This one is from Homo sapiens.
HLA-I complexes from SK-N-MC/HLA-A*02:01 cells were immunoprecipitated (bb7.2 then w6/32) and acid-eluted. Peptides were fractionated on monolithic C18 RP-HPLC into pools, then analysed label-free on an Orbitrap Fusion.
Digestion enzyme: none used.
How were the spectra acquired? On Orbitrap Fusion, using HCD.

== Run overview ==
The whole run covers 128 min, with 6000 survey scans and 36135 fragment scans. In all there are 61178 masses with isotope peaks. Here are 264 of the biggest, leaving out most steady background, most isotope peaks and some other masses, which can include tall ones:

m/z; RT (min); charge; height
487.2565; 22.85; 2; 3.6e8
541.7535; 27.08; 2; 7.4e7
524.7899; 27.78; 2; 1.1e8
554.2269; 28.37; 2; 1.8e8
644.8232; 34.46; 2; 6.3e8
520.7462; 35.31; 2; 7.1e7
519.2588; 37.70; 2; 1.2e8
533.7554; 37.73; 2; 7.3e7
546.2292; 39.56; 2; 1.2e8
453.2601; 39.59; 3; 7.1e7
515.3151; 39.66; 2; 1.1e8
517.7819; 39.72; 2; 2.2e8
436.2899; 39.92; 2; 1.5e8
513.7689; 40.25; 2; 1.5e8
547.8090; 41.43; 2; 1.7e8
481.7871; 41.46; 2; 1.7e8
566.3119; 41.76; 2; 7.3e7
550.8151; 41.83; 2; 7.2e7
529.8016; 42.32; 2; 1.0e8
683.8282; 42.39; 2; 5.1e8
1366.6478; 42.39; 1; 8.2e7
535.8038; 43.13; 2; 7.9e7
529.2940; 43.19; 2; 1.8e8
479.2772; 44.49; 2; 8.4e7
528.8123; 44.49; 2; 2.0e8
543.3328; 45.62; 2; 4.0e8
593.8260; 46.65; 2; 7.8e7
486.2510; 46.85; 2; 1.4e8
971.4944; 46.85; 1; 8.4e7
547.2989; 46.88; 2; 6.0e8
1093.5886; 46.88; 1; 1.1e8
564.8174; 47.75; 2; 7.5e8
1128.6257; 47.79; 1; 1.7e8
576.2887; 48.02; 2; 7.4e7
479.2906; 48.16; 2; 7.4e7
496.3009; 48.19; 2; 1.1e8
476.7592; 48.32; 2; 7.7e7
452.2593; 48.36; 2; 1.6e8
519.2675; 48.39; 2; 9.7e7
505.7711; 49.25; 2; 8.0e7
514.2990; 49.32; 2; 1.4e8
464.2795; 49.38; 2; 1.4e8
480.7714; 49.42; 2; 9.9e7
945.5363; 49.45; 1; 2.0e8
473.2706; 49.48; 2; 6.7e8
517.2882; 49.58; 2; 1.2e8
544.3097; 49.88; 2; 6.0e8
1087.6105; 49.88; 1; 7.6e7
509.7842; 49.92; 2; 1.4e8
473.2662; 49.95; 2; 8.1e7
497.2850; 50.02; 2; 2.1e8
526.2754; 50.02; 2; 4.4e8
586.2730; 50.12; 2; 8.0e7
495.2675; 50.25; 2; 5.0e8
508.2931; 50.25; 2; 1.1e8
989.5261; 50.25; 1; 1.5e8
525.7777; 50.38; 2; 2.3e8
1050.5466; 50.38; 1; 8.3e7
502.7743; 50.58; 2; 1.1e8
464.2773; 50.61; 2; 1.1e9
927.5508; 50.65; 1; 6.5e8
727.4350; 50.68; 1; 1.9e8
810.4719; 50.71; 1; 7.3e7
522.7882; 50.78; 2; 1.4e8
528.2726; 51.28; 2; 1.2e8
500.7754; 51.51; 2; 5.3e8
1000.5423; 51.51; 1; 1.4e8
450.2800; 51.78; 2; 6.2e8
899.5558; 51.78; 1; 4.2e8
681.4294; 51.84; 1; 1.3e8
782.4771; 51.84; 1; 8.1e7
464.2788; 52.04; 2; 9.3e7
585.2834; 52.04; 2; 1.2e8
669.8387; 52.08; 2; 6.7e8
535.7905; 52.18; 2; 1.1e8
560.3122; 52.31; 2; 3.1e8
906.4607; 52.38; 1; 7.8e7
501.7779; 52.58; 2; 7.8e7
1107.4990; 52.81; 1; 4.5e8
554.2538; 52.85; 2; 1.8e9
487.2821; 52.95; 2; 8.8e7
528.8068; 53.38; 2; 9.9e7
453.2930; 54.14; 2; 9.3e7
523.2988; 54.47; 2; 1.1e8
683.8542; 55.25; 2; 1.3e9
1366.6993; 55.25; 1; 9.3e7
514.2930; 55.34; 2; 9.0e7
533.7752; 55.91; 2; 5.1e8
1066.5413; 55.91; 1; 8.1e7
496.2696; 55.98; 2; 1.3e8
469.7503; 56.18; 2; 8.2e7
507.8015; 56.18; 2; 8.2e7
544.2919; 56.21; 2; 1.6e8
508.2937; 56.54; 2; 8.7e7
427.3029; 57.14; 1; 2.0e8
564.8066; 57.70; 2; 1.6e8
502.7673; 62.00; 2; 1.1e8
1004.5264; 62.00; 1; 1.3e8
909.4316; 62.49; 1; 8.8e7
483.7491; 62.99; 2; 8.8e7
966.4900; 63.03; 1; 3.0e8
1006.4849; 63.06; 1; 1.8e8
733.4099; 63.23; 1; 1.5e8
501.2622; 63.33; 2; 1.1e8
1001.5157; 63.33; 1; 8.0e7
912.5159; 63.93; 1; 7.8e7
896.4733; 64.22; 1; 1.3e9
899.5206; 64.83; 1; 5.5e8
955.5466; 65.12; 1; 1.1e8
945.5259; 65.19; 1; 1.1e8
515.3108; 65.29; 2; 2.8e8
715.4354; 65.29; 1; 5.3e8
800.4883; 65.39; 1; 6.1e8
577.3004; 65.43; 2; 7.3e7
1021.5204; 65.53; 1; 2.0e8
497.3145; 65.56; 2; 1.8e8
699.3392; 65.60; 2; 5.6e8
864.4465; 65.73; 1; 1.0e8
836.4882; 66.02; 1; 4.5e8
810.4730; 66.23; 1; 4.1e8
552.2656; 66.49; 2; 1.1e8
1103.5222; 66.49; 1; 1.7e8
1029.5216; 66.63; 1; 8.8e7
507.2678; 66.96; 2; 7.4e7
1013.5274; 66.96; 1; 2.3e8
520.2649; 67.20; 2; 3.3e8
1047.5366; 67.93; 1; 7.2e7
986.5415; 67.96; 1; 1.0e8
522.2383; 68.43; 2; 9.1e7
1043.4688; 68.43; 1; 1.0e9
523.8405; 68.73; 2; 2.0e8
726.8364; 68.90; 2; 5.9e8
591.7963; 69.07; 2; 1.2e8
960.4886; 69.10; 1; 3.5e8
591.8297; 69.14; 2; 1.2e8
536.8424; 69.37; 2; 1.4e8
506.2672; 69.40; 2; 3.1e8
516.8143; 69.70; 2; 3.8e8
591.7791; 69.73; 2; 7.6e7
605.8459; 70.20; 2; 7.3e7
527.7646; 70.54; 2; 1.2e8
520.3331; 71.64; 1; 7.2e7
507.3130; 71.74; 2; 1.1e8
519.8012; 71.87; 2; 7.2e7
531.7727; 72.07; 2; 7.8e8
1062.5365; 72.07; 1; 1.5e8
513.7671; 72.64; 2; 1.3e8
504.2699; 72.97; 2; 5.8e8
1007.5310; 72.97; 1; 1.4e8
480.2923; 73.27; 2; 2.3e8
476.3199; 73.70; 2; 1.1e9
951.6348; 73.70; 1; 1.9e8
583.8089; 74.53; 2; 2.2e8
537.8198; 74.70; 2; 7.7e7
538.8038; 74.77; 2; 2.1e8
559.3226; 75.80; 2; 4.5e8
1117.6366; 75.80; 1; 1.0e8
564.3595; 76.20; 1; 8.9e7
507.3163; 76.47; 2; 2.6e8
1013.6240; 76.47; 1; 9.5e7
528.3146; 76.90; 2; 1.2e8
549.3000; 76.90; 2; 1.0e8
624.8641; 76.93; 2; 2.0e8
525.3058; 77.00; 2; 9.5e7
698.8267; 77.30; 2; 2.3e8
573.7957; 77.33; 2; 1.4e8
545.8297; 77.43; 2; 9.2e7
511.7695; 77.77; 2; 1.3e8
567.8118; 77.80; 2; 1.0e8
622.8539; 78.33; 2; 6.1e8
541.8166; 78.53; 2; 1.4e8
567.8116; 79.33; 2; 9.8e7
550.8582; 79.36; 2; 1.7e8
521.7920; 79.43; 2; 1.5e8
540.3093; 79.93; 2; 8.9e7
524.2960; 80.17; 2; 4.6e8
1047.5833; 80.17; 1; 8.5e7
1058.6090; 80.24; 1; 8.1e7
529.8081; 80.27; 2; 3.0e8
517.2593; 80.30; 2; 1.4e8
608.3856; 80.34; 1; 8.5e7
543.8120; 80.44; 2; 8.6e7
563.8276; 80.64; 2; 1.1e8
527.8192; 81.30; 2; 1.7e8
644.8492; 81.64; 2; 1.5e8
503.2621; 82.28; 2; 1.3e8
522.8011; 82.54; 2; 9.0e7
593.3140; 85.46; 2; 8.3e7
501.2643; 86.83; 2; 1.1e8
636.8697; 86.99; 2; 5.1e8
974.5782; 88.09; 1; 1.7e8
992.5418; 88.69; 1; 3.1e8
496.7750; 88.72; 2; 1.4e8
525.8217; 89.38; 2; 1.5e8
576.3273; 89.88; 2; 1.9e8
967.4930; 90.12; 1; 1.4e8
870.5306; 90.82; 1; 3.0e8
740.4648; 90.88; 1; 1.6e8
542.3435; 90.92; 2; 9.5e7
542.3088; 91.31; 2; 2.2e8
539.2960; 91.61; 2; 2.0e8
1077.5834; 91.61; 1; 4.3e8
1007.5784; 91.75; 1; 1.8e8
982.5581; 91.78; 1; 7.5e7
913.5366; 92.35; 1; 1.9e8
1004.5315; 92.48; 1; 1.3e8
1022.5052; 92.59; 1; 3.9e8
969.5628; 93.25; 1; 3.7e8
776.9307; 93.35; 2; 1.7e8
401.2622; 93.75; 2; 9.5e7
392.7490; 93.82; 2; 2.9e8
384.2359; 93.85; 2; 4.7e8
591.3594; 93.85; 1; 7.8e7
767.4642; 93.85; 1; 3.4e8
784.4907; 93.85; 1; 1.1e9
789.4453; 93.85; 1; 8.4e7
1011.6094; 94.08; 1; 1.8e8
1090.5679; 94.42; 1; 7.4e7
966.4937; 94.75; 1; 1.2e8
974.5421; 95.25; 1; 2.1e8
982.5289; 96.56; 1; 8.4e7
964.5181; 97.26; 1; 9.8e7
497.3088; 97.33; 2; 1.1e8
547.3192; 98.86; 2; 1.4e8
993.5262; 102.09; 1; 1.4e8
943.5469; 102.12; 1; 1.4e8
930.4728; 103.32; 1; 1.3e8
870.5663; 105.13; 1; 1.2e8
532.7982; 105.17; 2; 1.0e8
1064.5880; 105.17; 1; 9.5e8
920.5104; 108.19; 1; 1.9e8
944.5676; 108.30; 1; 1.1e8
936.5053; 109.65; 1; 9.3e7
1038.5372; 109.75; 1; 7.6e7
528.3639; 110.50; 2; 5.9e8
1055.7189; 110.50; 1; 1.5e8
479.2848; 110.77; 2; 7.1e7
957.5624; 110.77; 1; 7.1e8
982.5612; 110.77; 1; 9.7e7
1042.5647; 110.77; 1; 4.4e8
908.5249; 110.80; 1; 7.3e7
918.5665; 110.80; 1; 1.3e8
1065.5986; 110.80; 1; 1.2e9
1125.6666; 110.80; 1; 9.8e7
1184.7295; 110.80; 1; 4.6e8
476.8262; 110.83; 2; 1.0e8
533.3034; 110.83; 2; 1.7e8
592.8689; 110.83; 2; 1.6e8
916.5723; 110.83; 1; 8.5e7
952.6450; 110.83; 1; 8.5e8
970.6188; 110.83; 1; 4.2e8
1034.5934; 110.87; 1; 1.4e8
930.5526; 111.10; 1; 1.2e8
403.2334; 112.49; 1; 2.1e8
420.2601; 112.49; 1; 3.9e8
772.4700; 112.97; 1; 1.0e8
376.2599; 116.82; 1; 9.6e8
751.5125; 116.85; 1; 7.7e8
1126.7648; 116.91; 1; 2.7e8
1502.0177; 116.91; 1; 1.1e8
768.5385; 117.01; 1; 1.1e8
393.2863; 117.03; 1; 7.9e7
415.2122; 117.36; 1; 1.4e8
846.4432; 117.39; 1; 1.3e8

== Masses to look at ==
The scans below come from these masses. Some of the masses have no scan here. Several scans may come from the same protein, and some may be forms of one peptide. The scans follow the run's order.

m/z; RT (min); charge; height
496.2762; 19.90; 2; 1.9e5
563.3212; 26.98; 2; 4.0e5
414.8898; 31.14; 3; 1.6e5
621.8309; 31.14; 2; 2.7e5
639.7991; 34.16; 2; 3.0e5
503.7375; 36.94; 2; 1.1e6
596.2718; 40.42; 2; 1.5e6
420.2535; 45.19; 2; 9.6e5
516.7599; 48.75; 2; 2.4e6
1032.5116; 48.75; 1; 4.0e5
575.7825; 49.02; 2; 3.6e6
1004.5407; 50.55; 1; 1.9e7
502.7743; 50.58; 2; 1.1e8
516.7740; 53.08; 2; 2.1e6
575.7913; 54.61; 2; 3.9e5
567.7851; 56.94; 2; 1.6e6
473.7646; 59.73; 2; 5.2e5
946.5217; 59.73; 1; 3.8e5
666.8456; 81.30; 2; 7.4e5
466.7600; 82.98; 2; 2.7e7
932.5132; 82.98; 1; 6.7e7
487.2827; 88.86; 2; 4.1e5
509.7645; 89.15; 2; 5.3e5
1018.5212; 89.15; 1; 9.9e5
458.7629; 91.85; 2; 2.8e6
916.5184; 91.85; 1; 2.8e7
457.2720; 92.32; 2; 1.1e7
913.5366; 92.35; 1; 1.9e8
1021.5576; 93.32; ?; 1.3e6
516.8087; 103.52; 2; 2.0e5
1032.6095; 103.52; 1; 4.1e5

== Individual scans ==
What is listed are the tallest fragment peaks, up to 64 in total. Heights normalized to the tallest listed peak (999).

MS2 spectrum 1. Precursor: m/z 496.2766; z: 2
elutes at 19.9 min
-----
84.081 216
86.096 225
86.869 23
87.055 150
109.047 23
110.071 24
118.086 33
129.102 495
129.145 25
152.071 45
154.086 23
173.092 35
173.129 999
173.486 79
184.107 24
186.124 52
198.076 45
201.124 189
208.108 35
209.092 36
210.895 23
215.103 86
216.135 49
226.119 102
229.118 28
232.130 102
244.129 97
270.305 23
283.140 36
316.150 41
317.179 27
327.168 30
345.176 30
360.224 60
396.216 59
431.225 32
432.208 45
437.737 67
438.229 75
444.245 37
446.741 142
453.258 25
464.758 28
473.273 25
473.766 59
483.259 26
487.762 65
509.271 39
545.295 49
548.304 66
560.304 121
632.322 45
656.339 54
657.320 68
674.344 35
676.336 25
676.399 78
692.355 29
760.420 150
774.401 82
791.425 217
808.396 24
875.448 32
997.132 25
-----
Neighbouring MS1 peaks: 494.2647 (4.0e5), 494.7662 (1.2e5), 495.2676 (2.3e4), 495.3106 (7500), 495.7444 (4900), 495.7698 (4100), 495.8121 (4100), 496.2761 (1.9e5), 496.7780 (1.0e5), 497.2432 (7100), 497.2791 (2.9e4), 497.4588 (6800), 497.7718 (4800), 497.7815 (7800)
Fragment assignments: 118.086 -> y1+, 232.130 -> y2+, 360.224 -> y3+, 548.304 -> y5+, 676.399 -> y6+, 791.425 -> y7+, 396.216 -> y7++, 201.124 -> b2+, 316.150 -> b3+, 444.245 -> b4+, 545.295 -> b5+, 632.322 -> b6+, 760.420 -> b7+, 437.737 -> b8++, 215.103 -> y2-NH3+, 774.401 -> y7-NH3+, 173.129 -> a2+, 487.762 -> precursor-NH3++, 216.135 -> int(SK), 229.118 -> int(LD), 244.129 -> int(DK), 317.179 -> int(KTS), 327.168 -> int(DKT-H2O), 345.176 -> int(DKT), 431.225 -> int(TSKN), 432.208 -> int(DKTS), 84.081 -> imm K-NH3, 86.096 -> imm L/I, 87.055 -> imm N
Match: SLDKTSKNV
How sure: 0.99

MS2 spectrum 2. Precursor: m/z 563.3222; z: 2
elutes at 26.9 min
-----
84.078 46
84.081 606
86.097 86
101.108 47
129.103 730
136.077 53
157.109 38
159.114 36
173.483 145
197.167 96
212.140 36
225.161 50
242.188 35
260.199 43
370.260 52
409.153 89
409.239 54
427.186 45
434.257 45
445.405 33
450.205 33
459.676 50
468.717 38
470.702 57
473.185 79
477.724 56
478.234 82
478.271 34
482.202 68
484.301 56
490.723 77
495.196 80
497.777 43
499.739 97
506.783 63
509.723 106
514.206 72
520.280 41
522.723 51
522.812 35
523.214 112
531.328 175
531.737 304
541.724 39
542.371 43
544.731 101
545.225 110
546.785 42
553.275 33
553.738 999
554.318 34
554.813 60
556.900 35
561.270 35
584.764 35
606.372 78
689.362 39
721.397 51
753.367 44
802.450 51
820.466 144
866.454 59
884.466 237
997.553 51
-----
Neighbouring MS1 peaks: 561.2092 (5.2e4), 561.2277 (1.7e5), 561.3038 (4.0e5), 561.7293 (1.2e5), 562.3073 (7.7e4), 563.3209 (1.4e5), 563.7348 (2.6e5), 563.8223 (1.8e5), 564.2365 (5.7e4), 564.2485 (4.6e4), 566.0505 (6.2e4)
Fragment assignments: 260.199 -> y2+, 478.271 -> y4+, 606.372 -> y5+, 721.397 -> y6+, 884.466 -> y7+, 997.553 -> y8+, 242.188 -> b2+, 520.280 -> b4+, 866.454 -> b7+, 497.777 -> b8++, 542.371 -> y5-CH4SO+, 820.466 -> y7-CH4SO+, 225.161 -> b2-NH3+, 802.450 -> b7-CH4SO+, 101.108 -> a1+, 531.328 -> precursor-CH4SO++, 554.318 -> precursor-H2O++, 554.813 -> precursor-NH3++, 84.081 -> imm K-NH3, 86.097 -> imm L/I, 136.077 -> imm Y
Match: KIYDKAM(+15.99)KL
How sure: 0.99

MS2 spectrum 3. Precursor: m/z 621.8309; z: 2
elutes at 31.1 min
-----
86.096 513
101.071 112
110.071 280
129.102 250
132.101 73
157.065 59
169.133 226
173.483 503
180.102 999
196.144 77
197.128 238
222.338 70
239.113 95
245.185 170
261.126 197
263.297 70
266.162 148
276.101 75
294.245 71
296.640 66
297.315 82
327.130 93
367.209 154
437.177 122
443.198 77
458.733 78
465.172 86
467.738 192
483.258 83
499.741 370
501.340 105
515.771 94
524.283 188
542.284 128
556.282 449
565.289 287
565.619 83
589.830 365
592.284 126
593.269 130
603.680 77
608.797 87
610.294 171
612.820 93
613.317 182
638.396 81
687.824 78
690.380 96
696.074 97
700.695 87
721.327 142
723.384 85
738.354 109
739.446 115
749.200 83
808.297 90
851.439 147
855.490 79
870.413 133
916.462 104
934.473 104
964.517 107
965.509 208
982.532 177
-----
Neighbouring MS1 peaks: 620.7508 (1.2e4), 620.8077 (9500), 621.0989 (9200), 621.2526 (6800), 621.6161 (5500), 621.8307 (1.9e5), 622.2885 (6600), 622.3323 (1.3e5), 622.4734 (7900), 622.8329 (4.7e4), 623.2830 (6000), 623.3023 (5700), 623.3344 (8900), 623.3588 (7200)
Fragment assignments: 132.101 -> y1+, 245.185 -> y2+, 501.340 -> y4+, 638.396 -> y5+, 739.446 -> y6+, 982.532 -> y8+, 565.289 -> y9++, 261.126 -> b2+, 870.413 -> b7+, 499.741 -> b8++, 556.282 -> b9++, 964.517 -> y8-H2O+, 965.509 -> y8-NH3+, 483.258 -> y8-NH3++, 197.128 -> b2-CH4SO+, 934.473 -> b8-CH4SO+, 589.830 -> precursor-CH4SO++, 612.820 -> precursor-H2O++, 613.317 -> precursor-NH3++, 367.209 -> int(THK), 86.096 -> imm L/I, 101.071 -> imm Q, 110.071 -> imm H
Match: LM(+15.99)QDTHKQLL
How sure: 0.99

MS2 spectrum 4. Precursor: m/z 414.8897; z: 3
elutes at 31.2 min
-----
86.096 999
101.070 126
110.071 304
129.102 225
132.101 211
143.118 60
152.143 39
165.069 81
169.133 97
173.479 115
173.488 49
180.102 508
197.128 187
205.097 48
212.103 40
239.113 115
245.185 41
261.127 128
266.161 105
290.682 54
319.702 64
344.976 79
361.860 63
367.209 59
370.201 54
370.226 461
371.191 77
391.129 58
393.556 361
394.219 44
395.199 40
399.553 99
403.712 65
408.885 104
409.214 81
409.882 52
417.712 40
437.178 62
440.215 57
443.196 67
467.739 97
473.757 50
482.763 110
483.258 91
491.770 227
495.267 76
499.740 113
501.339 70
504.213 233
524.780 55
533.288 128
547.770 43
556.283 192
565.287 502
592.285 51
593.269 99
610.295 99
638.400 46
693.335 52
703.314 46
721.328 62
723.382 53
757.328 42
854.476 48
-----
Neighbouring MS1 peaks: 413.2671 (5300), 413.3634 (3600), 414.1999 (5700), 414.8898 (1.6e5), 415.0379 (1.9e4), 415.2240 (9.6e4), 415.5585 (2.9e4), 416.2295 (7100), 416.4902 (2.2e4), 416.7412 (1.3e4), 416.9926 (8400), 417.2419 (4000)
The same neutral mass as scan 3, at another charge and at about the same time. The peaks in common include scan 3's b2+, b8++, b9++, y1+, y2+, y4+, y5+ and y9++.
Fragment assignments: 132.101 -> y1+, 245.185 -> y2+, 501.339 -> y4+, 638.400 -> y5+, 319.702 -> y5++, 370.226 -> y6++, 854.476 -> y7+, 491.770 -> y8++, 565.287 -> y9++, 261.127 -> b2+, 504.213 -> b4+, 499.740 -> b8++, 556.283 -> b9++, 482.763 -> y8-H2O++, 483.258 -> y8-NH3++, 533.288 -> y9-CH4SO++, 197.128 -> b2-CH4SO+, 440.215 -> b4-CH4SO+, 547.770 -> b9-NH3++, 393.556 -> precursor-CH4SO+++, 408.885 -> precursor-H2O+++, 409.214 -> precursor-NH3+++, 239.113 -> int(TH), 266.161 -> int(HK), 367.209 -> int(THK), 391.129 -> int(M(+15.99)QD), 394.219 -> int(HKQ), 495.267 -> int(THKQ), 86.096 -> imm L/I, 101.070 -> imm Q, 110.071 -> imm H
Match: LM(+15.99)QDTHKQLL
How sure: 0.99

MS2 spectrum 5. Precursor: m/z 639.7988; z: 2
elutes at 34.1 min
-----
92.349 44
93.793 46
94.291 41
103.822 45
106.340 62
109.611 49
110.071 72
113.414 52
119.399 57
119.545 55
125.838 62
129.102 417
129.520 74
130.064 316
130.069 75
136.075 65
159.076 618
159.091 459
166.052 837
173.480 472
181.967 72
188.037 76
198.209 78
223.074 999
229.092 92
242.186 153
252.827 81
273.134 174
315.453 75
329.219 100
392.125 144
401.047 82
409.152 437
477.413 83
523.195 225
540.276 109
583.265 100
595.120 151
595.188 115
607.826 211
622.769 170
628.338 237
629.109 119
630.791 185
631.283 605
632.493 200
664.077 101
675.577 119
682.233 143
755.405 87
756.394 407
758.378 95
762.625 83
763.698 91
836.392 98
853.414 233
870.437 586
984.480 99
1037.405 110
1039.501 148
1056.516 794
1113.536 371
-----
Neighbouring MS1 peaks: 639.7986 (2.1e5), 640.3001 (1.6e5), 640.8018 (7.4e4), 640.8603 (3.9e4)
Fragment assignments: 166.052 -> y1+, 223.074 -> y2+, 409.152 -> y3+, 523.195 -> y4+, 1037.405 -> y9+, 242.186 -> b2+, 329.219 -> b3+, 628.338 -> b6+, 756.394 -> b7+, 870.437 -> b8+, 1056.516 -> b9+, 1113.536 -> b10+, 159.076 -> y2-CH4SO+, 540.276 -> b5-NH3+, 853.414 -> b8-NH3+, 630.791 -> precursor-H2O++, 631.283 -> precursor-NH3++, 229.092 -> int(NN), 159.091 -> imm W
Match: KLSNNAQNWGM(+15.99)
How sure: 0.99

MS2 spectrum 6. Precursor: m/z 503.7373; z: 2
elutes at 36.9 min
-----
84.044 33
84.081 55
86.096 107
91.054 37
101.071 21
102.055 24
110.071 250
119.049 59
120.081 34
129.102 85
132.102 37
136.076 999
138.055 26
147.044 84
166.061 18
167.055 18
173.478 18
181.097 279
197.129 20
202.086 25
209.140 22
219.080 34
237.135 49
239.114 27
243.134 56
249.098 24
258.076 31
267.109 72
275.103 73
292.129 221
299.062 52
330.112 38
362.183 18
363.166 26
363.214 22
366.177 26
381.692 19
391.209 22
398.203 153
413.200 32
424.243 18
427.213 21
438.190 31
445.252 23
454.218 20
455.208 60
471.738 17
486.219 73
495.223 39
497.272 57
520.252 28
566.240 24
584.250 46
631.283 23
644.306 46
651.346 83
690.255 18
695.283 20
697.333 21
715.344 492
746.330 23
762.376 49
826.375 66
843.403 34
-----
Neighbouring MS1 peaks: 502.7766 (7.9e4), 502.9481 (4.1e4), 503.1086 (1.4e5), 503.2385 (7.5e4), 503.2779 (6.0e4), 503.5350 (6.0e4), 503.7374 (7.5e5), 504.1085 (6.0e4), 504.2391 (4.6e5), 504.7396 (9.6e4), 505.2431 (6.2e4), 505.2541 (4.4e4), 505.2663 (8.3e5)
Fragment assignments: 132.102 -> y1+, 398.203 -> y3+, 497.272 -> y4+, 644.306 -> y5+, 715.344 -> y6+, 843.403 -> y7+, 292.129 -> b2+, 363.166 -> b3+, 746.330 -> b6+, 438.190 -> b7++, 243.134 -> y2-H2O+, 651.346 -> y6-CH4SO+, 697.333 -> y6-H2O+, 826.375 -> y7-NH3+, 413.200 -> y7-H2O++, 275.103 -> b2-NH3+, 471.738 -> precursor-CH4SO++, 495.223 -> precursor-NH3++, 209.140 -> int(VH-CO), 219.080 -> int(AM(+15.99)), 237.135 -> int(VH), 239.114 -> int(HE-CO), 249.098 -> int(HE-H2O), 267.109 -> int(HE), 366.177 -> int(VHE), 455.208 -> int(AM(+15.99)VH), 84.044 -> imm E-H2O, 86.096 -> imm L/I, 101.071 -> imm Q, 102.055 -> imm E, 110.071 -> imm H, 136.076 -> imm Y
Match: YQAM(+15.99)VHEL
How sure: 0.99

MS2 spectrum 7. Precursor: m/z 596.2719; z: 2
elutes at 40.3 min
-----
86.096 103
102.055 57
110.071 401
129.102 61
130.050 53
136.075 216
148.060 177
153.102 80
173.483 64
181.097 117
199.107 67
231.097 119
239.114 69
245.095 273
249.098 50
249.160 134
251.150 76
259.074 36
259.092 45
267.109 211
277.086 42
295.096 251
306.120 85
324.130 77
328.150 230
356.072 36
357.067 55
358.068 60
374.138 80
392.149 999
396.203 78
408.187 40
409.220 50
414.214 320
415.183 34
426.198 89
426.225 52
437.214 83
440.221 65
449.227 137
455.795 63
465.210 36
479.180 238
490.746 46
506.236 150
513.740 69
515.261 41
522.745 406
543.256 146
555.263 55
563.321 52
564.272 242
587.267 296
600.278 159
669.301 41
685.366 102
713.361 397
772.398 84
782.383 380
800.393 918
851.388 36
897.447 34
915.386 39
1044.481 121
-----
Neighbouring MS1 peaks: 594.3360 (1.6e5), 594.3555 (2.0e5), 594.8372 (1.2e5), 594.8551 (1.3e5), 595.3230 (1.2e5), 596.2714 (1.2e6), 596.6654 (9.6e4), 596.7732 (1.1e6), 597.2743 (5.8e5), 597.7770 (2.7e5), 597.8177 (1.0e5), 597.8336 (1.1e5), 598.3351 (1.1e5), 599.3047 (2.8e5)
Fragment assignments: 148.060 -> y1+, 295.096 -> y2+, 392.149 -> y3+, 479.180 -> y4+, 915.386 -> y8+, 414.214 -> b3+, 543.256 -> b4+, 600.278 -> b5+, 713.361 -> b6+, 800.393 -> b7+, 897.447 -> b8+, 449.227 -> b8++, 1044.481 -> b9+, 522.745 -> b9++, 130.050 -> y1-H2O+, 231.097 -> y2-CH4SO+, 277.086 -> y2-H2O+, 328.150 -> y3-CH4SO+, 374.138 -> y3-H2O+, 415.183 -> y4-CH4SO+, 851.388 -> y8-CH4SO+, 396.203 -> b3-H2O+, 782.383 -> b7-H2O+, 440.221 -> b8-H2O++, 513.740 -> b9-H2O++, 249.160 -> a2+, 515.261 -> a4+, 685.366 -> a6+, 772.398 -> a7+, 564.272 -> precursor-CH4SO++, 587.267 -> precursor-H2O++, 239.114 -> int(HE-CO), 245.095 -> int(PM(+15.99)), 249.098 -> int(HE-H2O), 251.150 -> int(LH), 267.109 -> int(HE), 306.120 -> int(HEG-H2O), 324.130 -> int(HEG), 437.214 -> int(LHEG), 86.096 -> imm L/I, 102.055 -> imm E, 110.071 -> imm H, 136.075 -> imm Y
Match: YLHEGLSPM(+15.99)E
How sure: 0.99

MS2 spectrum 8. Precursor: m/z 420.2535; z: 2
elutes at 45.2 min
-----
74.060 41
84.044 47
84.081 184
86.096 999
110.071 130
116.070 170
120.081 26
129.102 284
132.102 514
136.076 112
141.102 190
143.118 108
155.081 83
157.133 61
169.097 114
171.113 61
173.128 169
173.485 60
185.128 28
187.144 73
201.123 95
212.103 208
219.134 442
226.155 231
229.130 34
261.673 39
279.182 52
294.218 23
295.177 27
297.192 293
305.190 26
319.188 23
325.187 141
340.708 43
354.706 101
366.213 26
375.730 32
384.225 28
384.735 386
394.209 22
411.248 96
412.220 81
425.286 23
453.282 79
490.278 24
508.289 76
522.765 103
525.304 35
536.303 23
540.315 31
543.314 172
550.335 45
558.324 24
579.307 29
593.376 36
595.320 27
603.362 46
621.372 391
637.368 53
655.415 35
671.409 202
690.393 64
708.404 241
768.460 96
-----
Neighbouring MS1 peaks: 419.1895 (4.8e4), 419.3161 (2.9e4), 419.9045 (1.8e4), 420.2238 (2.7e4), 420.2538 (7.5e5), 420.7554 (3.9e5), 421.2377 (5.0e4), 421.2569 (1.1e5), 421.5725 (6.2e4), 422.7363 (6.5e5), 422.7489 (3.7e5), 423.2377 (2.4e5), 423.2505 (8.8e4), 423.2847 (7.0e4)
Fragment assignments: 132.102 -> y1+, 219.134 -> y2+, 543.314 -> y6+, 671.409 -> y7+, 768.460 -> y8+, 384.735 -> y8++, 169.097 -> b2+, 297.192 -> b3+, 508.289 -> b6+, 621.372 -> b7+, 708.404 -> b8+, 354.706 -> b8++, 201.123 -> y2-H2O+, 525.304 -> y6-H2O+, 375.730 -> y8-H2O++, 279.182 -> b3-H2O+, 490.278 -> b6-H2O+, 603.362 -> b7-H2O+, 690.393 -> b8-H2O+, 141.102 -> a2+, 593.376 -> a7+, 411.248 -> precursor-H2O++, 143.118 -> int(GL-CO), 155.081 -> int(PG), 171.113 -> int(GL), 212.103 -> int(PGG), 226.155 -> int(PK), 325.187 -> int(PGGL), 412.220 -> int(PGGLS), 550.335 -> int(PKPGGL), 84.081 -> imm K-NH3, 86.096 -> imm L/I
Match: APKPGGLSL
How sure: 0.90

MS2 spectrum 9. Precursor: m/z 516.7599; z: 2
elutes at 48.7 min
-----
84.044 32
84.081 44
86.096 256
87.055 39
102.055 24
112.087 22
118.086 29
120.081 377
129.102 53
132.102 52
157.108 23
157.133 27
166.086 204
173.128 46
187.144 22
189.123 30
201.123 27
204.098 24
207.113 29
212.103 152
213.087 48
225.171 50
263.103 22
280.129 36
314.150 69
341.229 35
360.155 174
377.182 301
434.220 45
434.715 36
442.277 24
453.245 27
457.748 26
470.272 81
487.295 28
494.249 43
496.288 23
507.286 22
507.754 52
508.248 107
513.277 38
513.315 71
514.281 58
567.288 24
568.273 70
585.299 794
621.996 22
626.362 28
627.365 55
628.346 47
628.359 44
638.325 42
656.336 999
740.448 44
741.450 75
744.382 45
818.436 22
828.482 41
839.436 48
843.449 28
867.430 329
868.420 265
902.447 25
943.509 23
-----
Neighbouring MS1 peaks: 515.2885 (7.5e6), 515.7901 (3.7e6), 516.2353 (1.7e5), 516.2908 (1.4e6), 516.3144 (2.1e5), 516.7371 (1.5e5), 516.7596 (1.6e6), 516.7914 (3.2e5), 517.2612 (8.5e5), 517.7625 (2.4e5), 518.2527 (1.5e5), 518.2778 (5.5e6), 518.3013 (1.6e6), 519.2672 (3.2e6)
Fragment assignments: 166.086 -> y1+, 280.129 -> y2+, 377.182 -> y3+, 341.229 -> b3+, 470.272 -> b4+, 585.299 -> b5+, 656.336 -> b6+, 867.430 -> b8+, 434.220 -> b8++, 263.103 -> y2-NH3+, 360.155 -> y3-NH3+, 453.245 -> b4-NH3+, 567.288 -> b5-H2O+, 568.273 -> b5-NH3+, 638.325 -> b6-H2O+, 442.277 -> a4+, 839.436 -> a8+, 507.754 -> precursor-H2O++, 508.248 -> precursor-NH3++, 212.103 -> int(PN), 84.044 -> imm E-H2O, 86.096 -> imm L/I, 87.055 -> imm N, 102.055 -> imm E, 112.087 -> imm R-NH3, 120.081 -> imm F
Match: RLAEDAPNF
How sure: 0.99

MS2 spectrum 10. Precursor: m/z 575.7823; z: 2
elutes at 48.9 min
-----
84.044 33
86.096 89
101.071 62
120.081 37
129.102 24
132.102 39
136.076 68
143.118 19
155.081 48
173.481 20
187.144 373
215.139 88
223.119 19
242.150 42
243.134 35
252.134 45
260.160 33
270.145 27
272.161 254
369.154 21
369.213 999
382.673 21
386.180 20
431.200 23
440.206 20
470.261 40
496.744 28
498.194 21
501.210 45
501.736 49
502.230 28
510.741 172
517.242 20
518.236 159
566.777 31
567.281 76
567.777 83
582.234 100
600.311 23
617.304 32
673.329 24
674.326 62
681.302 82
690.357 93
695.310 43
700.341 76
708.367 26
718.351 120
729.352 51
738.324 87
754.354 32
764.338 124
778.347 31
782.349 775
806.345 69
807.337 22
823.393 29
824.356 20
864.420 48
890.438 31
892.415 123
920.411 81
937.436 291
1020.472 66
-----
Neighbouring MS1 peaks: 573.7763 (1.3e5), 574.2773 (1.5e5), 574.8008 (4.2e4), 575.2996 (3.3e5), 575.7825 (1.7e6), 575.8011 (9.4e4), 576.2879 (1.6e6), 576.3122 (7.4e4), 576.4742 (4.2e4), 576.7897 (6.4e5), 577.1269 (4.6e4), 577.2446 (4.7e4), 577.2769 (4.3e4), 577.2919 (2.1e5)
Fragment assignments: 272.161 -> y3+, 369.213 -> y4+, 470.261 -> y5+, 582.234 -> b4+, 681.302 -> b5+, 782.349 -> b6+, 440.206 -> b7++, 517.242 -> b9++, 518.236 -> b4-CH4SO+, 617.304 -> b5-CH4SO+, 718.351 -> b6-CH4SO+, 764.338 -> b6-H2O+, 382.673 -> b6-H2O++, 431.200 -> b7-H2O++, 754.354 -> a6+, 566.777 -> precursor-H2O++, 155.081 -> int(PG), 252.134 -> int(PPG), 136.076 -> imm Y
Match: RM(+15.99)YDVTPPGV
How sure: 0.99
Further peaks fit a co-eluting peptide: TLNDREYQL, 2+, precursor 576.29. Ions: 132.102 -> y1+, 215.139 -> b2+, 260.160 -> y2+, 600.311 -> b5+, 708.367 -> y5+, 729.352 -> b6+, 823.393 -> y6+, 892.415 -> b7+, 937.436 -> y7+, 1020.472 -> b8+

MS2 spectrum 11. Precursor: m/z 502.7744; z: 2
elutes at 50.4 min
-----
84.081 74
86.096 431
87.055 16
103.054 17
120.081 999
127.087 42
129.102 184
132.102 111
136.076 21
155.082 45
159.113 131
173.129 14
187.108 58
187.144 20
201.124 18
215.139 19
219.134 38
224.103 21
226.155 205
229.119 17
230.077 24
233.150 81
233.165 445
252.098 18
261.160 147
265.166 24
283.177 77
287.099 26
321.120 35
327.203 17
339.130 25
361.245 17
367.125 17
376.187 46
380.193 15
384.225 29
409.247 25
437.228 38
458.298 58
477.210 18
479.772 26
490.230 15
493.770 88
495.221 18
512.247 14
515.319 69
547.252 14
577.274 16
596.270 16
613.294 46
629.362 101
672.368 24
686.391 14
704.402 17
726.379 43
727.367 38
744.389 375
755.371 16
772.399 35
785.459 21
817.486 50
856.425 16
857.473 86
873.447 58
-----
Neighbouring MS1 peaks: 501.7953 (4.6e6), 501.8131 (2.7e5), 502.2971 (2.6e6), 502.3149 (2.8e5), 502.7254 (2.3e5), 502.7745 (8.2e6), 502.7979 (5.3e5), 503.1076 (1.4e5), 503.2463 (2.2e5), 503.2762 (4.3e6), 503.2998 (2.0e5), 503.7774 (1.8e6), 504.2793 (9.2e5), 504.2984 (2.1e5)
Fragment assignments: 132.102 -> y1+, 233.150 -> y2+, 361.245 -> y3+, 458.298 -> y4+, 515.319 -> y5+, 629.362 -> y6+, 744.389 -> y7+, 857.473 -> y8+, 261.160 -> b2+, 376.187 -> b3+, 490.230 -> b4+, 547.252 -> b5+, 772.399 -> b7+, 873.447 -> b8+, 437.228 -> b8++, 215.139 -> y2-H2O+, 726.379 -> y7-H2O+, 727.367 -> y7-NH3+, 755.371 -> b7-NH3+, 856.425 -> b8-NH3+, 233.165 -> a2+, 493.770 -> precursor-H2O++, 127.087 -> int(GP-CO), 155.082 -> int(GP), 201.124 -> int(LD-CO), 226.155 -> int(PK), 229.119 -> int(LD), 230.077 -> int(DN), 283.177 -> int(GPK), 287.099 -> int(DNG), 327.203 -> int(PKT), 384.225 -> int(GPKT), 84.081 -> imm K-NH3, 86.096 -> imm L/I, 87.055 -> imm N, 120.081 -> imm F
Match: FLDNGPKTI
How sure: 0.99

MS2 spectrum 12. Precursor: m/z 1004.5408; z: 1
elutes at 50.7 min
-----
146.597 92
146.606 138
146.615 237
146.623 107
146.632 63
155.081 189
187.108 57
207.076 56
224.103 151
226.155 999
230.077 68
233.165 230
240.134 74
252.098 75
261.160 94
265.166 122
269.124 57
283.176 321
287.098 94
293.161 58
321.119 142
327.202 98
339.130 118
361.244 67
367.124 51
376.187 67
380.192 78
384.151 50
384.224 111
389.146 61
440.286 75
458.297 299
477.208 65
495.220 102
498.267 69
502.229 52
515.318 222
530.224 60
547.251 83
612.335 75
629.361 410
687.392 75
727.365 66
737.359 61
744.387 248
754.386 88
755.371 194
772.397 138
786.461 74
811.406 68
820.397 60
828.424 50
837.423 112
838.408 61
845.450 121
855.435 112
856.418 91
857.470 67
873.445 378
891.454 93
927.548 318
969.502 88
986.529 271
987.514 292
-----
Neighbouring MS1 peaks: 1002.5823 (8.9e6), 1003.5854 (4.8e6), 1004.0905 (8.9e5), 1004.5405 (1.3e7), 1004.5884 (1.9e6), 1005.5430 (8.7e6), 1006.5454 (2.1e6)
Same neutral mass as scan 11, at another charge and at about the same time. Recurring here: scan 11's b7+, b8+, y3+, y4+, y5+, y6+, y7+ and y8+.
Fragment assignments: 361.244 -> y3+, 458.297 -> y4+, 515.318 -> y5+, 629.361 -> y6+, 744.387 -> y7+, 857.470 -> y8+, 261.160 -> b2+, 376.187 -> b3+, 547.251 -> b5+, 772.397 -> b7+, 873.445 -> b8+, 440.286 -> y4-H2O+, 612.335 -> y6-NH3+, 727.365 -> y7-NH3+, 530.224 -> b5-NH3+, 754.386 -> b7-H2O+, 755.371 -> b7-NH3+, 855.435 -> b8-H2O+, 856.418 -> b8-NH3+, 233.165 -> a2+, 845.450 -> a8+, 986.529 -> precursor-H2O+, 987.514 -> precursor-NH3+, 155.081 -> int(GP), 226.155 -> int(PK), 230.077 -> int(DN), 269.124 -> int(NGP), 283.176 -> int(GPK), 287.098 -> int(DNG), 327.202 -> int(PKT), 384.151 -> int(DNGP), 384.224 -> int(GPKT)
Match: FLDNGPKTI
How sure: 0.99

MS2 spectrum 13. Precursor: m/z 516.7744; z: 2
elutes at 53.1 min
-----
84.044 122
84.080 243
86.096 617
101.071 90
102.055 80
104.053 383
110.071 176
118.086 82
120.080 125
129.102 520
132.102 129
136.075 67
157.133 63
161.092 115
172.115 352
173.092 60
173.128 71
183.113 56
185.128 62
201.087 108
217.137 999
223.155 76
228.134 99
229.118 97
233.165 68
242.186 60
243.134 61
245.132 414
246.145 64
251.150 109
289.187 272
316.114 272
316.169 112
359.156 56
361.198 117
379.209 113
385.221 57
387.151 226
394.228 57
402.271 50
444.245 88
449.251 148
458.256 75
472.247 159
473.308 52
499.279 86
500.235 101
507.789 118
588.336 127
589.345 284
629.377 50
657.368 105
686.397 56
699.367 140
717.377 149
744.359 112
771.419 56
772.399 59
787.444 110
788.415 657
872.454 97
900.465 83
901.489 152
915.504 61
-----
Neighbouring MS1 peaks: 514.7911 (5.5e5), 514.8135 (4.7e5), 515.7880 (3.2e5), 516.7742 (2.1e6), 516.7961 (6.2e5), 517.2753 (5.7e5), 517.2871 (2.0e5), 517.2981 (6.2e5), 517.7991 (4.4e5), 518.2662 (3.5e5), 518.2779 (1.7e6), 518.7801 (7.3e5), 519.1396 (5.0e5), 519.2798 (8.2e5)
Fragment assignments: 161.092 -> y2+, 289.187 -> y3+, 402.271 -> y4+, 473.308 -> y5+, 588.336 -> y6+, 717.377 -> y7+, 788.415 -> y8+, 245.132 -> b2+, 316.169 -> b3+, 744.359 -> b7+, 872.454 -> b8+, 472.247 -> b9++, 699.367 -> y7-H2O+, 217.137 -> a2+, 157.133 -> int(LA-CO), 173.092 -> int(AE-CO), 185.128 -> int(LA), 201.087 -> int(AE), 242.186 -> int(IK), 316.114 -> int(AED), 387.151 -> int(AEDA), 84.044 -> imm E-H2O, 84.080 -> imm K-NH3, 86.096 -> imm L/I, 102.055 -> imm E, 104.053 -> imm M
Match: MLAEDAIKAA
How sure: 0.99
Further peaks fit a co-eluting peptide: HLQPLPTQV, 2+, precursor 516.80. Ions: 118.086 -> y1+, 246.145 -> y2+, 251.150 -> b2+, 379.209 -> b3+, 444.245 -> y4+, 589.345 -> b5+, 686.397 -> b6+, 787.444 -> b7+, 915.504 -> b8+

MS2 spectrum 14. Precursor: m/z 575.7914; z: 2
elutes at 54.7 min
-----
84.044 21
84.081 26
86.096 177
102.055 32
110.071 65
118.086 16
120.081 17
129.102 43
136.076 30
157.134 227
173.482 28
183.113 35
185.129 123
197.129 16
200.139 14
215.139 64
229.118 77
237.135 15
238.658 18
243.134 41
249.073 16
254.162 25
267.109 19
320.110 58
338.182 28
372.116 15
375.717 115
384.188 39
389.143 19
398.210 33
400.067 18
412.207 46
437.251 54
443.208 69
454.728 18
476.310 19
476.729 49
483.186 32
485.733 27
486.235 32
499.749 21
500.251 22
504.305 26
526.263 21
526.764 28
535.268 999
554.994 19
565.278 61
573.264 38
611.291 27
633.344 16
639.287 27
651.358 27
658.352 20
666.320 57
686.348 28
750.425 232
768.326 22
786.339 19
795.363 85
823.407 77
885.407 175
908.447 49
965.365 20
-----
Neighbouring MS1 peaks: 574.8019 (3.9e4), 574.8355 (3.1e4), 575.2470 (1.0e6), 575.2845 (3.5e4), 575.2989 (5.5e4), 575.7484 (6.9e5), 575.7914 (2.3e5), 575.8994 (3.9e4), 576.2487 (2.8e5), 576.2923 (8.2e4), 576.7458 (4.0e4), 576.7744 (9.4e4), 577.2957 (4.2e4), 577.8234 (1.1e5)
Fragment assignments: 118.086 -> y1+, 437.251 -> y3+, 666.320 -> y5+, 795.363 -> y6+, 908.447 -> y7+, 454.728 -> y7++, 243.134 -> b2+, 102.055 -> a1+, 215.139 -> a2+, 84.044 -> imm E-H2O, 86.096 -> imm L/I, 136.076 -> imm Y
Match: ELIENDYRV
How sure: 0.99

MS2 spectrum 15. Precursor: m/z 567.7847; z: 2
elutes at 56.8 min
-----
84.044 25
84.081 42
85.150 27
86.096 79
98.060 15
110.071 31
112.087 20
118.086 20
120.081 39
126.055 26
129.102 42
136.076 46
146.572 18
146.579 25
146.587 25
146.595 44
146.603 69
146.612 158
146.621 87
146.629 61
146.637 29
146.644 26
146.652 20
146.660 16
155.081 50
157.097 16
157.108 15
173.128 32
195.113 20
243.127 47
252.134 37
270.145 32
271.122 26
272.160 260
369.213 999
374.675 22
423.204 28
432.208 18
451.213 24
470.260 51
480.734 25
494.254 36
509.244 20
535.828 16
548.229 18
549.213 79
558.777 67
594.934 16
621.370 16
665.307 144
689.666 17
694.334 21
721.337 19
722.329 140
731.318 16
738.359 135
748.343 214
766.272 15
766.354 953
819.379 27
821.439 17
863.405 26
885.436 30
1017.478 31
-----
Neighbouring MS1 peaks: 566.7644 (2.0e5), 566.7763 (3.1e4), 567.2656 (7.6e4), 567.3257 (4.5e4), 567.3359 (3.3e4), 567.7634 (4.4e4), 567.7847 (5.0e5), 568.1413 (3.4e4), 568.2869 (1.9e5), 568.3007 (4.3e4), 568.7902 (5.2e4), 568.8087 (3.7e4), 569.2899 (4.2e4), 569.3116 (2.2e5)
Against scan 10, the neutral mass is about 16.00 Da lighter. The peaks in common include scan 10's y3+, y4+ and y5+. Shifted by that mass, divided by the ion's charge: scan 10's b5+ to 665.307, b6+ to 766.354, b7++ to 432.208, b9++ to 509.244.
Fragment assignments: 118.086 -> y1+, 272.160 -> y3+, 369.213 -> y4+, 470.260 -> y5+, 451.213 -> b3+, 665.307 -> b5+, 766.354 -> b6+, 863.405 -> b7+, 432.208 -> b7++, 480.734 -> b8++, 1017.478 -> b9+, 509.244 -> b9++, 157.097 -> y2-H2O+, 271.122 -> b2-NH3+, 548.229 -> b4-H2O+, 549.213 -> b4-NH3+, 748.343 -> b6-H2O+, 374.675 -> b6-H2O++, 423.204 -> b7-H2O++, 738.359 -> a6+, 558.777 -> precursor-H2O++, 155.081 -> int(PG), 195.113 -> int(PP), 252.134 -> int(PPG), 112.087 -> imm R-NH3, 136.076 -> imm Y
Match: RMYDVTPPGV
How sure: 0.99

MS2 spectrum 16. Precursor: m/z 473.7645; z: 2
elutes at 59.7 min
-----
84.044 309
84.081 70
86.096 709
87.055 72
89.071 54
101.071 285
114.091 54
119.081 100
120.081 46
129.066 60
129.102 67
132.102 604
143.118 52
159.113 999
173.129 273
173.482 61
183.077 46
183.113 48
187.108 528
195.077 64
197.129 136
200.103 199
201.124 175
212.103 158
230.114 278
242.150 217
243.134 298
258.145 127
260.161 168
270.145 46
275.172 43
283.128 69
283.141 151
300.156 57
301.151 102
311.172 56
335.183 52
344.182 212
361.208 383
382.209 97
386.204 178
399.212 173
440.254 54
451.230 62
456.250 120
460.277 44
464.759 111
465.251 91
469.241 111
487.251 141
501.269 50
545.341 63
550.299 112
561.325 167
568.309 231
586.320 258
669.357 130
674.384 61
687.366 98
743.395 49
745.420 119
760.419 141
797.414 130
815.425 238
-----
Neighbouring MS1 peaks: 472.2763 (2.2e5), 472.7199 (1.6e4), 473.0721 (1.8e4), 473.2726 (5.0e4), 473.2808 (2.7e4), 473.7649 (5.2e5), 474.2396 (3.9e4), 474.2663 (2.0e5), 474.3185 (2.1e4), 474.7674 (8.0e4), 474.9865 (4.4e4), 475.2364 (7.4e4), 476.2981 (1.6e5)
Fragment assignments: 132.102 -> y1+, 260.161 -> y2+, 361.208 -> y3+, 460.277 -> y4+, 561.325 -> y5+, 760.419 -> y7+, 187.108 -> b2+, 258.145 -> b3+, 386.204 -> b4+, 487.251 -> b5+, 586.320 -> b6+, 687.366 -> b7+, 815.425 -> b8+, 114.091 -> y1-H2O+, 242.150 -> y2-H2O+, 243.134 -> y2-NH3+, 344.182 -> y3-NH3+, 743.395 -> y7-NH3+, 469.241 -> b5-H2O+, 568.309 -> b6-H2O+, 669.357 -> b7-H2O+, 797.414 -> b8-H2O+, 159.113 -> a2+, 464.759 -> precursor-H2O++, 465.251 -> precursor-NH3++, 173.129 -> int(TV-CO), 183.113 -> int(TV-H2O), 200.103 -> int(AQ), 201.124 -> int(TV), 212.103 -> int(QT-H2O), 230.114 -> int(QT), 283.141 -> int(AQT-H2O), 301.151 -> int(AQT), 84.044 -> imm Q-NH3, 86.096 -> imm L/I, 101.071 -> imm Q
Match: SVAQTVTQL
How sure: 0.99

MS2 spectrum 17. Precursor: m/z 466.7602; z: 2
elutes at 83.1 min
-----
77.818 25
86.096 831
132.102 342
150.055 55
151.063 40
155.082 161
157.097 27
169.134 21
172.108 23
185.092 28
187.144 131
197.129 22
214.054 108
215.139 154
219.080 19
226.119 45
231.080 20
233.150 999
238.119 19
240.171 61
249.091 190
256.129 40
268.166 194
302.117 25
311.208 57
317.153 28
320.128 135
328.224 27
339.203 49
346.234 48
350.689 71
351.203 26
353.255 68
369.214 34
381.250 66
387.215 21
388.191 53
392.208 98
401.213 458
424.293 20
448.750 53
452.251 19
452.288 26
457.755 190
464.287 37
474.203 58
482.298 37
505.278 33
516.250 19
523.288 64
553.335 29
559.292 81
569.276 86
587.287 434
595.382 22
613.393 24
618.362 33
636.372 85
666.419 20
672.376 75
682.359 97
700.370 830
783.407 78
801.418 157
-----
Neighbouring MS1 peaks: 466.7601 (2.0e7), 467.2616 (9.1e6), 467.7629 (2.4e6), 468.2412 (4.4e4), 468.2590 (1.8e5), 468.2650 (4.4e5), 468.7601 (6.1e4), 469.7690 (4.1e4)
Fragment assignments: 132.102 -> y1+, 233.150 -> y2+, 346.234 -> y3+, 613.393 -> y6+, 249.091 -> b2+, 320.128 -> b3+, 474.203 -> b5+, 587.287 -> b6+, 700.370 -> b7+, 801.418 -> b8+, 215.139 -> y2-H2O+, 328.224 -> y3-H2O+, 595.382 -> y6-H2O+, 666.419 -> y7-H2O+, 185.092 -> b2-CH4SO+, 231.080 -> b2-H2O+, 256.129 -> b3-CH4SO+, 302.117 -> b3-H2O+, 523.288 -> b6-CH4SO+, 569.276 -> b6-H2O+, 636.372 -> b7-CH4SO+, 682.359 -> b7-H2O+, 783.407 -> b8-H2O+, 559.292 -> a6+, 672.376 -> a7+, 457.755 -> precursor-H2O++, 155.082 -> int(PG), 219.080 -> int(M(+15.99)A), 226.119 -> int(APG), 268.166 -> int(PGL), 339.203 -> int(APGL), 381.250 -> int(PGLI), 482.298 -> int(PGLIT), 86.096 -> imm L/I
Match: TM(+15.99)APGLITL
How sure: 0.99

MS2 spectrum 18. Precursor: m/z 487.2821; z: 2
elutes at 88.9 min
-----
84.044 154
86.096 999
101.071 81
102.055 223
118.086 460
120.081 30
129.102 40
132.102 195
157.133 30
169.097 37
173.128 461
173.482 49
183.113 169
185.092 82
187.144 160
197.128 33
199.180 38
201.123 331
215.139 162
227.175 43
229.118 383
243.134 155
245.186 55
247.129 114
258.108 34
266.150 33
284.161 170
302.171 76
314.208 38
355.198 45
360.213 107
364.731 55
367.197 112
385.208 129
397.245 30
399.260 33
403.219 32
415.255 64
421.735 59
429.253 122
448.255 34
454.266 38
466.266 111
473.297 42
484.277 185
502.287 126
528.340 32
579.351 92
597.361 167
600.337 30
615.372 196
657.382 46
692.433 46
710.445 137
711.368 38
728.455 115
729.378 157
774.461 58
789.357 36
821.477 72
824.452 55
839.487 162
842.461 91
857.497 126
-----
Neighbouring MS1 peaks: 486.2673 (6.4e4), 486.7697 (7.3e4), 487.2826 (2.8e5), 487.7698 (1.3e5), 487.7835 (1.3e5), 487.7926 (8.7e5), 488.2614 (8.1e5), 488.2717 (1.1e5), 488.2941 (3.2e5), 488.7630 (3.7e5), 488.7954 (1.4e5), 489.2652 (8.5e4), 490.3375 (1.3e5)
Fragment assignments: 132.102 -> y1+, 245.186 -> y2+, 502.287 -> y4+, 201.123 -> b2+, 302.171 -> b3+, 600.337 -> b6+, 729.378 -> b7+, 842.461 -> b8+, 227.175 -> y2-H2O+, 484.277 -> y4-H2O+, 183.113 -> b2-H2O+, 284.161 -> b3-H2O+, 355.198 -> b4-H2O+, 454.266 -> b5-H2O+, 711.368 -> b7-H2O+, 824.452 -> b8-H2O+, 173.128 -> a2+, 215.139 -> int(EL-CO), 243.134 -> int(EL), 258.108 -> int(QE), 84.044 -> imm E-H2O, 86.096 -> imm L/I, 101.071 -> imm Q, 102.055 -> imm E
Match: VTTAVQELL
How sure: 0.90

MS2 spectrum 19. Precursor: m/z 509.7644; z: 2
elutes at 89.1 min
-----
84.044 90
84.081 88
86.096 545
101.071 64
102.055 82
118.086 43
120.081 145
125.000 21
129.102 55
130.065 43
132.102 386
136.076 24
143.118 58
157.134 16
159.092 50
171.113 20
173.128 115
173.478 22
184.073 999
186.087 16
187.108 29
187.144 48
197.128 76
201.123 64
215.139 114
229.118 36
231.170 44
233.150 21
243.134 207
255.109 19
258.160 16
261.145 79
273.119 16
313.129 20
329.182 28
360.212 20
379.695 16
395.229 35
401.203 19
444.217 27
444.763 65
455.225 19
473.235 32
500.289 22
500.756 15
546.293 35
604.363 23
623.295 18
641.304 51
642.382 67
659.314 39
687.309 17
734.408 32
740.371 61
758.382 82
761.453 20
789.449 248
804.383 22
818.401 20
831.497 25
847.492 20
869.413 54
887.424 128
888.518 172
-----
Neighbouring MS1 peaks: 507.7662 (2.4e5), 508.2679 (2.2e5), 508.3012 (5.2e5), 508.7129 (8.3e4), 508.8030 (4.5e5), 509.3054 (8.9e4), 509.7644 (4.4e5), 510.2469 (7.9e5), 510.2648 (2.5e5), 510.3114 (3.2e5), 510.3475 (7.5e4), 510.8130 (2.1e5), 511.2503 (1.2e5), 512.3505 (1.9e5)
Fragment assignments: 132.102 -> y1+, 261.145 -> y2+, 360.212 -> y3+, 546.293 -> y4+, 818.401 -> y7+, 201.123 -> b2+, 329.182 -> b3+, 473.235 -> b5+, 659.314 -> b6+, 758.382 -> b7+, 887.424 -> b8+, 243.134 -> y2-H2O+, 455.225 -> b5-H2O+, 641.304 -> b6-H2O+, 740.371 -> b7-H2O+, 869.413 -> b8-H2O+, 173.128 -> a2+, 500.756 -> precursor-H2O++, 255.109 -> int(QGS-H2O), 273.119 -> int(QGS), 84.044 -> imm E-H2O, 86.096 -> imm L/I, 101.071 -> imm Q, 102.055 -> imm E, 159.092 -> imm W
Match: SLQGSWVEL
How sure: 0.99

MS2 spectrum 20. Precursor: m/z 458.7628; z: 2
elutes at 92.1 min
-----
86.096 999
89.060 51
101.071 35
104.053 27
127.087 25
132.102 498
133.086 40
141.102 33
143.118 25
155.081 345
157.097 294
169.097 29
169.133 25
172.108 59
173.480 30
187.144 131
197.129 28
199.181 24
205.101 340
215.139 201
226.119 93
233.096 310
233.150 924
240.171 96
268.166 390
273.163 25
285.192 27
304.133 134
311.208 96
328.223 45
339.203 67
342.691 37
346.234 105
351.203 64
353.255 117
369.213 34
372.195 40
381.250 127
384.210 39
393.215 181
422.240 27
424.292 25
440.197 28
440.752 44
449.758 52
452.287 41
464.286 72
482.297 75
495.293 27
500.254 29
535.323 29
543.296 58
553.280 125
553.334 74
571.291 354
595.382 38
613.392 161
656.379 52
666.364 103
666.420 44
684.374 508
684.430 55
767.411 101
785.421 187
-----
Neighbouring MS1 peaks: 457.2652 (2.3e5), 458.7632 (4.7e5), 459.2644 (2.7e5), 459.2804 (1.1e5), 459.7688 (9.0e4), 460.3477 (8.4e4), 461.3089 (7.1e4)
Relative to scan 17, this peptide measures about 15.99 Da lighter. Recurring here: that scan's y1+, y2+, y3+ and y6+. Moved by the same mass: that scan's b2+ to 233.096, b3+ to 304.133, b6+ to 571.291, b7+ to 684.374, b8+ to 785.421.
Fragment assignments: 132.102 -> y1+, 233.150 -> y2+, 346.234 -> y3+, 613.392 -> y6+, 684.430 -> y7+, 233.096 -> b2+, 304.133 -> b3+, 571.291 -> b6+, 684.374 -> b7+, 785.421 -> b8+, 215.139 -> y2-H2O+, 328.223 -> y3-H2O+, 595.382 -> y6-H2O+, 666.420 -> y7-H2O+, 440.197 -> b5-H2O+, 553.280 -> b6-H2O+, 666.364 -> b7-H2O+, 767.411 -> b8-H2O+, 205.101 -> a2+, 543.296 -> a6+, 656.379 -> a7+, 449.758 -> precursor-H2O++, 127.087 -> int(PG-CO), 141.102 -> int(AP-CO), 155.081 -> int(PG), 169.097 -> int(AP), 226.119 -> int(APG), 268.166 -> int(PGL), 339.203 -> int(APGL), 381.250 -> int(PGLI), 482.297 -> int(PGLIT), 86.096 -> imm L/I, 104.053 -> imm M
Match: TMAPGLITL
How sure: 0.99

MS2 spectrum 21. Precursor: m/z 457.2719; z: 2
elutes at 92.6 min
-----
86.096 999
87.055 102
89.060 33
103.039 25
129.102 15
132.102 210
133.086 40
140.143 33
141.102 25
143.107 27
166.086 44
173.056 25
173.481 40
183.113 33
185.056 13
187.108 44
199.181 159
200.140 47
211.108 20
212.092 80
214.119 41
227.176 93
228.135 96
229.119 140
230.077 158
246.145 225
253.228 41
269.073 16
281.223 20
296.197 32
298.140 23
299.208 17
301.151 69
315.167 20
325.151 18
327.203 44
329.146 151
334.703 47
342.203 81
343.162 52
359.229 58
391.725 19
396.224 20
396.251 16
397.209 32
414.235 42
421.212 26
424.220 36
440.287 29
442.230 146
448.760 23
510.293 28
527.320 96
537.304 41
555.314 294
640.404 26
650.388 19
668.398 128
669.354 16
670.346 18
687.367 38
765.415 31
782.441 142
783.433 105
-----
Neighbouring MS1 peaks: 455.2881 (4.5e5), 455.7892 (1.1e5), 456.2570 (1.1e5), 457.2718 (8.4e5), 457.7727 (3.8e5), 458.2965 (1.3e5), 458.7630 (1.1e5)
Fragment assignments: 132.102 -> y1+, 246.145 -> y2+, 359.229 -> y3+, 687.367 -> y7+, 227.176 -> b2+, 342.203 -> b3+, 555.314 -> b6+, 668.398 -> b7+, 782.441 -> b8+, 228.135 -> y2-H2O+, 229.119 -> y2-NH3+, 440.287 -> y4-H2O+, 669.354 -> y7-H2O+, 670.346 -> y7-NH3+, 783.433 -> y8-NH3+, 537.304 -> b6-H2O+, 650.388 -> b7-H2O+, 765.415 -> b8-NH3+, 199.181 -> a2+, 527.320 -> a6+, 640.404 -> a7+, 448.760 -> precursor-NH3++, 173.056 -> int(DG), 214.119 -> int(GGV), 230.077 -> int(DGG), 327.203 -> int(VIN), 329.146 -> int(DGGV), 343.162 -> int(LDGG), 86.096 -> imm L/I, 87.055 -> imm N
Match: LLDGGVINL
How sure: 0.98

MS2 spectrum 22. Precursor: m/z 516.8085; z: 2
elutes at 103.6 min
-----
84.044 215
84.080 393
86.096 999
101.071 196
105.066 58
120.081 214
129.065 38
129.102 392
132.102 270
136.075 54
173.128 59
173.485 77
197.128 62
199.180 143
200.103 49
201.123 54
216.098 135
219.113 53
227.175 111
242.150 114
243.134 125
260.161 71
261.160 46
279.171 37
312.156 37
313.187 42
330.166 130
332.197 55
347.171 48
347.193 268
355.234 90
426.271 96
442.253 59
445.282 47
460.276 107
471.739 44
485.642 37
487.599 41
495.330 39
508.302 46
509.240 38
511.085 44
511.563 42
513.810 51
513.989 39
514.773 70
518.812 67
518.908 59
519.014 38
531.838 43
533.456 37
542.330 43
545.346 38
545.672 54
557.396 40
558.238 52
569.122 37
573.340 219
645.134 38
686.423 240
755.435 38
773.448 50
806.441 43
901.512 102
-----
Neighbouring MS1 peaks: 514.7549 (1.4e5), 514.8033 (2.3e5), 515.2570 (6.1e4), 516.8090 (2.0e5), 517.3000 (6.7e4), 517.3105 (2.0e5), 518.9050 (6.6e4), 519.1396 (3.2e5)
Fragment assignments: 132.102 -> y1+, 260.161 -> y2+, 347.193 -> y3+, 460.276 -> y4+, 806.441 -> y7+, 227.175 -> b2+, 355.234 -> b3+, 426.271 -> b4+, 573.340 -> b5+, 686.423 -> b6+, 773.448 -> b7+, 901.512 -> b8+, 242.150 -> y2-H2O+, 243.134 -> y2-NH3+, 330.166 -> y3-NH3+, 199.180 -> a2+, 545.346 -> a5+, 173.128 -> int(IS-CO), 200.103 -> int(QA), 201.123 -> int(IS), 216.098 -> int(SQ), 219.113 -> int(AF), 261.160 -> int(FI), 313.187 -> int(LQA), 332.197 -> int(AFI), 347.171 -> int(QAF), 84.044 -> imm Q-NH3, 86.096 -> imm L/I, 101.071 -> imm Q, 120.081 -> imm F
Match: LLQAFISQL
How sure: 0.99

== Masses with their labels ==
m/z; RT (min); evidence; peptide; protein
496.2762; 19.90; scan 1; SLDKTSKNV; ISCU
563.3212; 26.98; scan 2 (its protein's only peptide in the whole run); KIYDKAM(+15.99)KL; DLG3 (rests on one peptide)
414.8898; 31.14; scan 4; LM(+15.99)QDTHKQLL; PAPSS1
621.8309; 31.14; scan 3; LM(+15.99)QDTHKQLL; PAPSS1
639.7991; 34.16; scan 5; KLSNNAQNWGM(+15.99); PAPSS1
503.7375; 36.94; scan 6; YQAM(+15.99)VHEL; VPS45
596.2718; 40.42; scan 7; YLHEGLSPM(+15.99)E; SNRNP200
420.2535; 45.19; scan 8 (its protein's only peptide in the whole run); APKPGGLSL; CHST14 (rests on one peptide)
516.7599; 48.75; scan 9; RLAEDAPNF; EIF4G2
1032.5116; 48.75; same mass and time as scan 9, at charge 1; RLAEDAPNF; EIF4G2
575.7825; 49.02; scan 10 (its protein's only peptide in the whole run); RM(+15.99)YDVTPPGV; LONP1 (rests on one peptide)
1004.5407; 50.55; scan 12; FLDNGPKTI; EIF4G2
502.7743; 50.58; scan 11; FLDNGPKTI; EIF4G2
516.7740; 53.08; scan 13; MLAEDAIKAA; ISCU
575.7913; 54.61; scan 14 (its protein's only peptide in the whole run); ELIENDYRV; CCDC138 (rests on one peptide)
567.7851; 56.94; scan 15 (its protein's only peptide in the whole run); RMYDVTPPGV; LONP1 (rests on one peptide)
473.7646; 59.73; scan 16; SVAQTVTQL; PEX14
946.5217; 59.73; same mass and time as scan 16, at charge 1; SVAQTVTQL; PEX14
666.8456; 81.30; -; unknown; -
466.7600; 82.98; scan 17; TM(+15.99)APGLITL; PAPSS1
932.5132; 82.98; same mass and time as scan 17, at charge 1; TM(+15.99)APGLITL; PAPSS1
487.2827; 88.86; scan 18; VTTAVQELL; -
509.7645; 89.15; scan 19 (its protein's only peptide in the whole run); SLQGSWVEL; BNIP3 (rests on one peptide)
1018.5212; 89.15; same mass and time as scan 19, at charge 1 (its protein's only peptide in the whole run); SLQGSWVEL; BNIP3 (rests on one peptide)
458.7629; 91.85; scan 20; TMAPGLITL; PAPSS1
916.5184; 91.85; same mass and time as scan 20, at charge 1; TMAPGLITL; PAPSS1
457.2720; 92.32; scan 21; LLDGGVINL; PAPSS1
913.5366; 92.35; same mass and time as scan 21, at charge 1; LLDGGVINL; PAPSS1
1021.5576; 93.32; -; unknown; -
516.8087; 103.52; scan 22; LLQAFISQL; SNRNP200
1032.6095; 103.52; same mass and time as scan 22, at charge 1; LLQAFISQL; SNRNP200

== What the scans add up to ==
- Scans 1 and 13: 2 peptides of Iron-sulfur cluster assembly enzyme ISCU (ISCU, Q9H1K1). These scans cover residues 51-59 and 140-149 of its 167 residues.
- Scans 3, 4, 5, 17, 20 and 21: 4 peptides of Bifunctional 3'-phosphoadenosine 5'-phosphosulfate synthase 1 (PAPSS1, O43252). These scans cover residues 12-22, 296-304, 431-440 and 547-555 of its 624 residues.
- Scans 7 and 22: 2 peptides of U5 small nuclear ribonucleoprotein 200 kDa helicase (SNRNP200, O75643). These scans cover residues 1062-1070 and 1619-1628 of its 2136 residues.
- Scans 9, 11 and 12: 2 peptides of Eukaryotic translation initiation factor 4 gamma 2 (EIF4G2, P78344). These scans cover residues 138-146 and 315-323 of its 907 residues.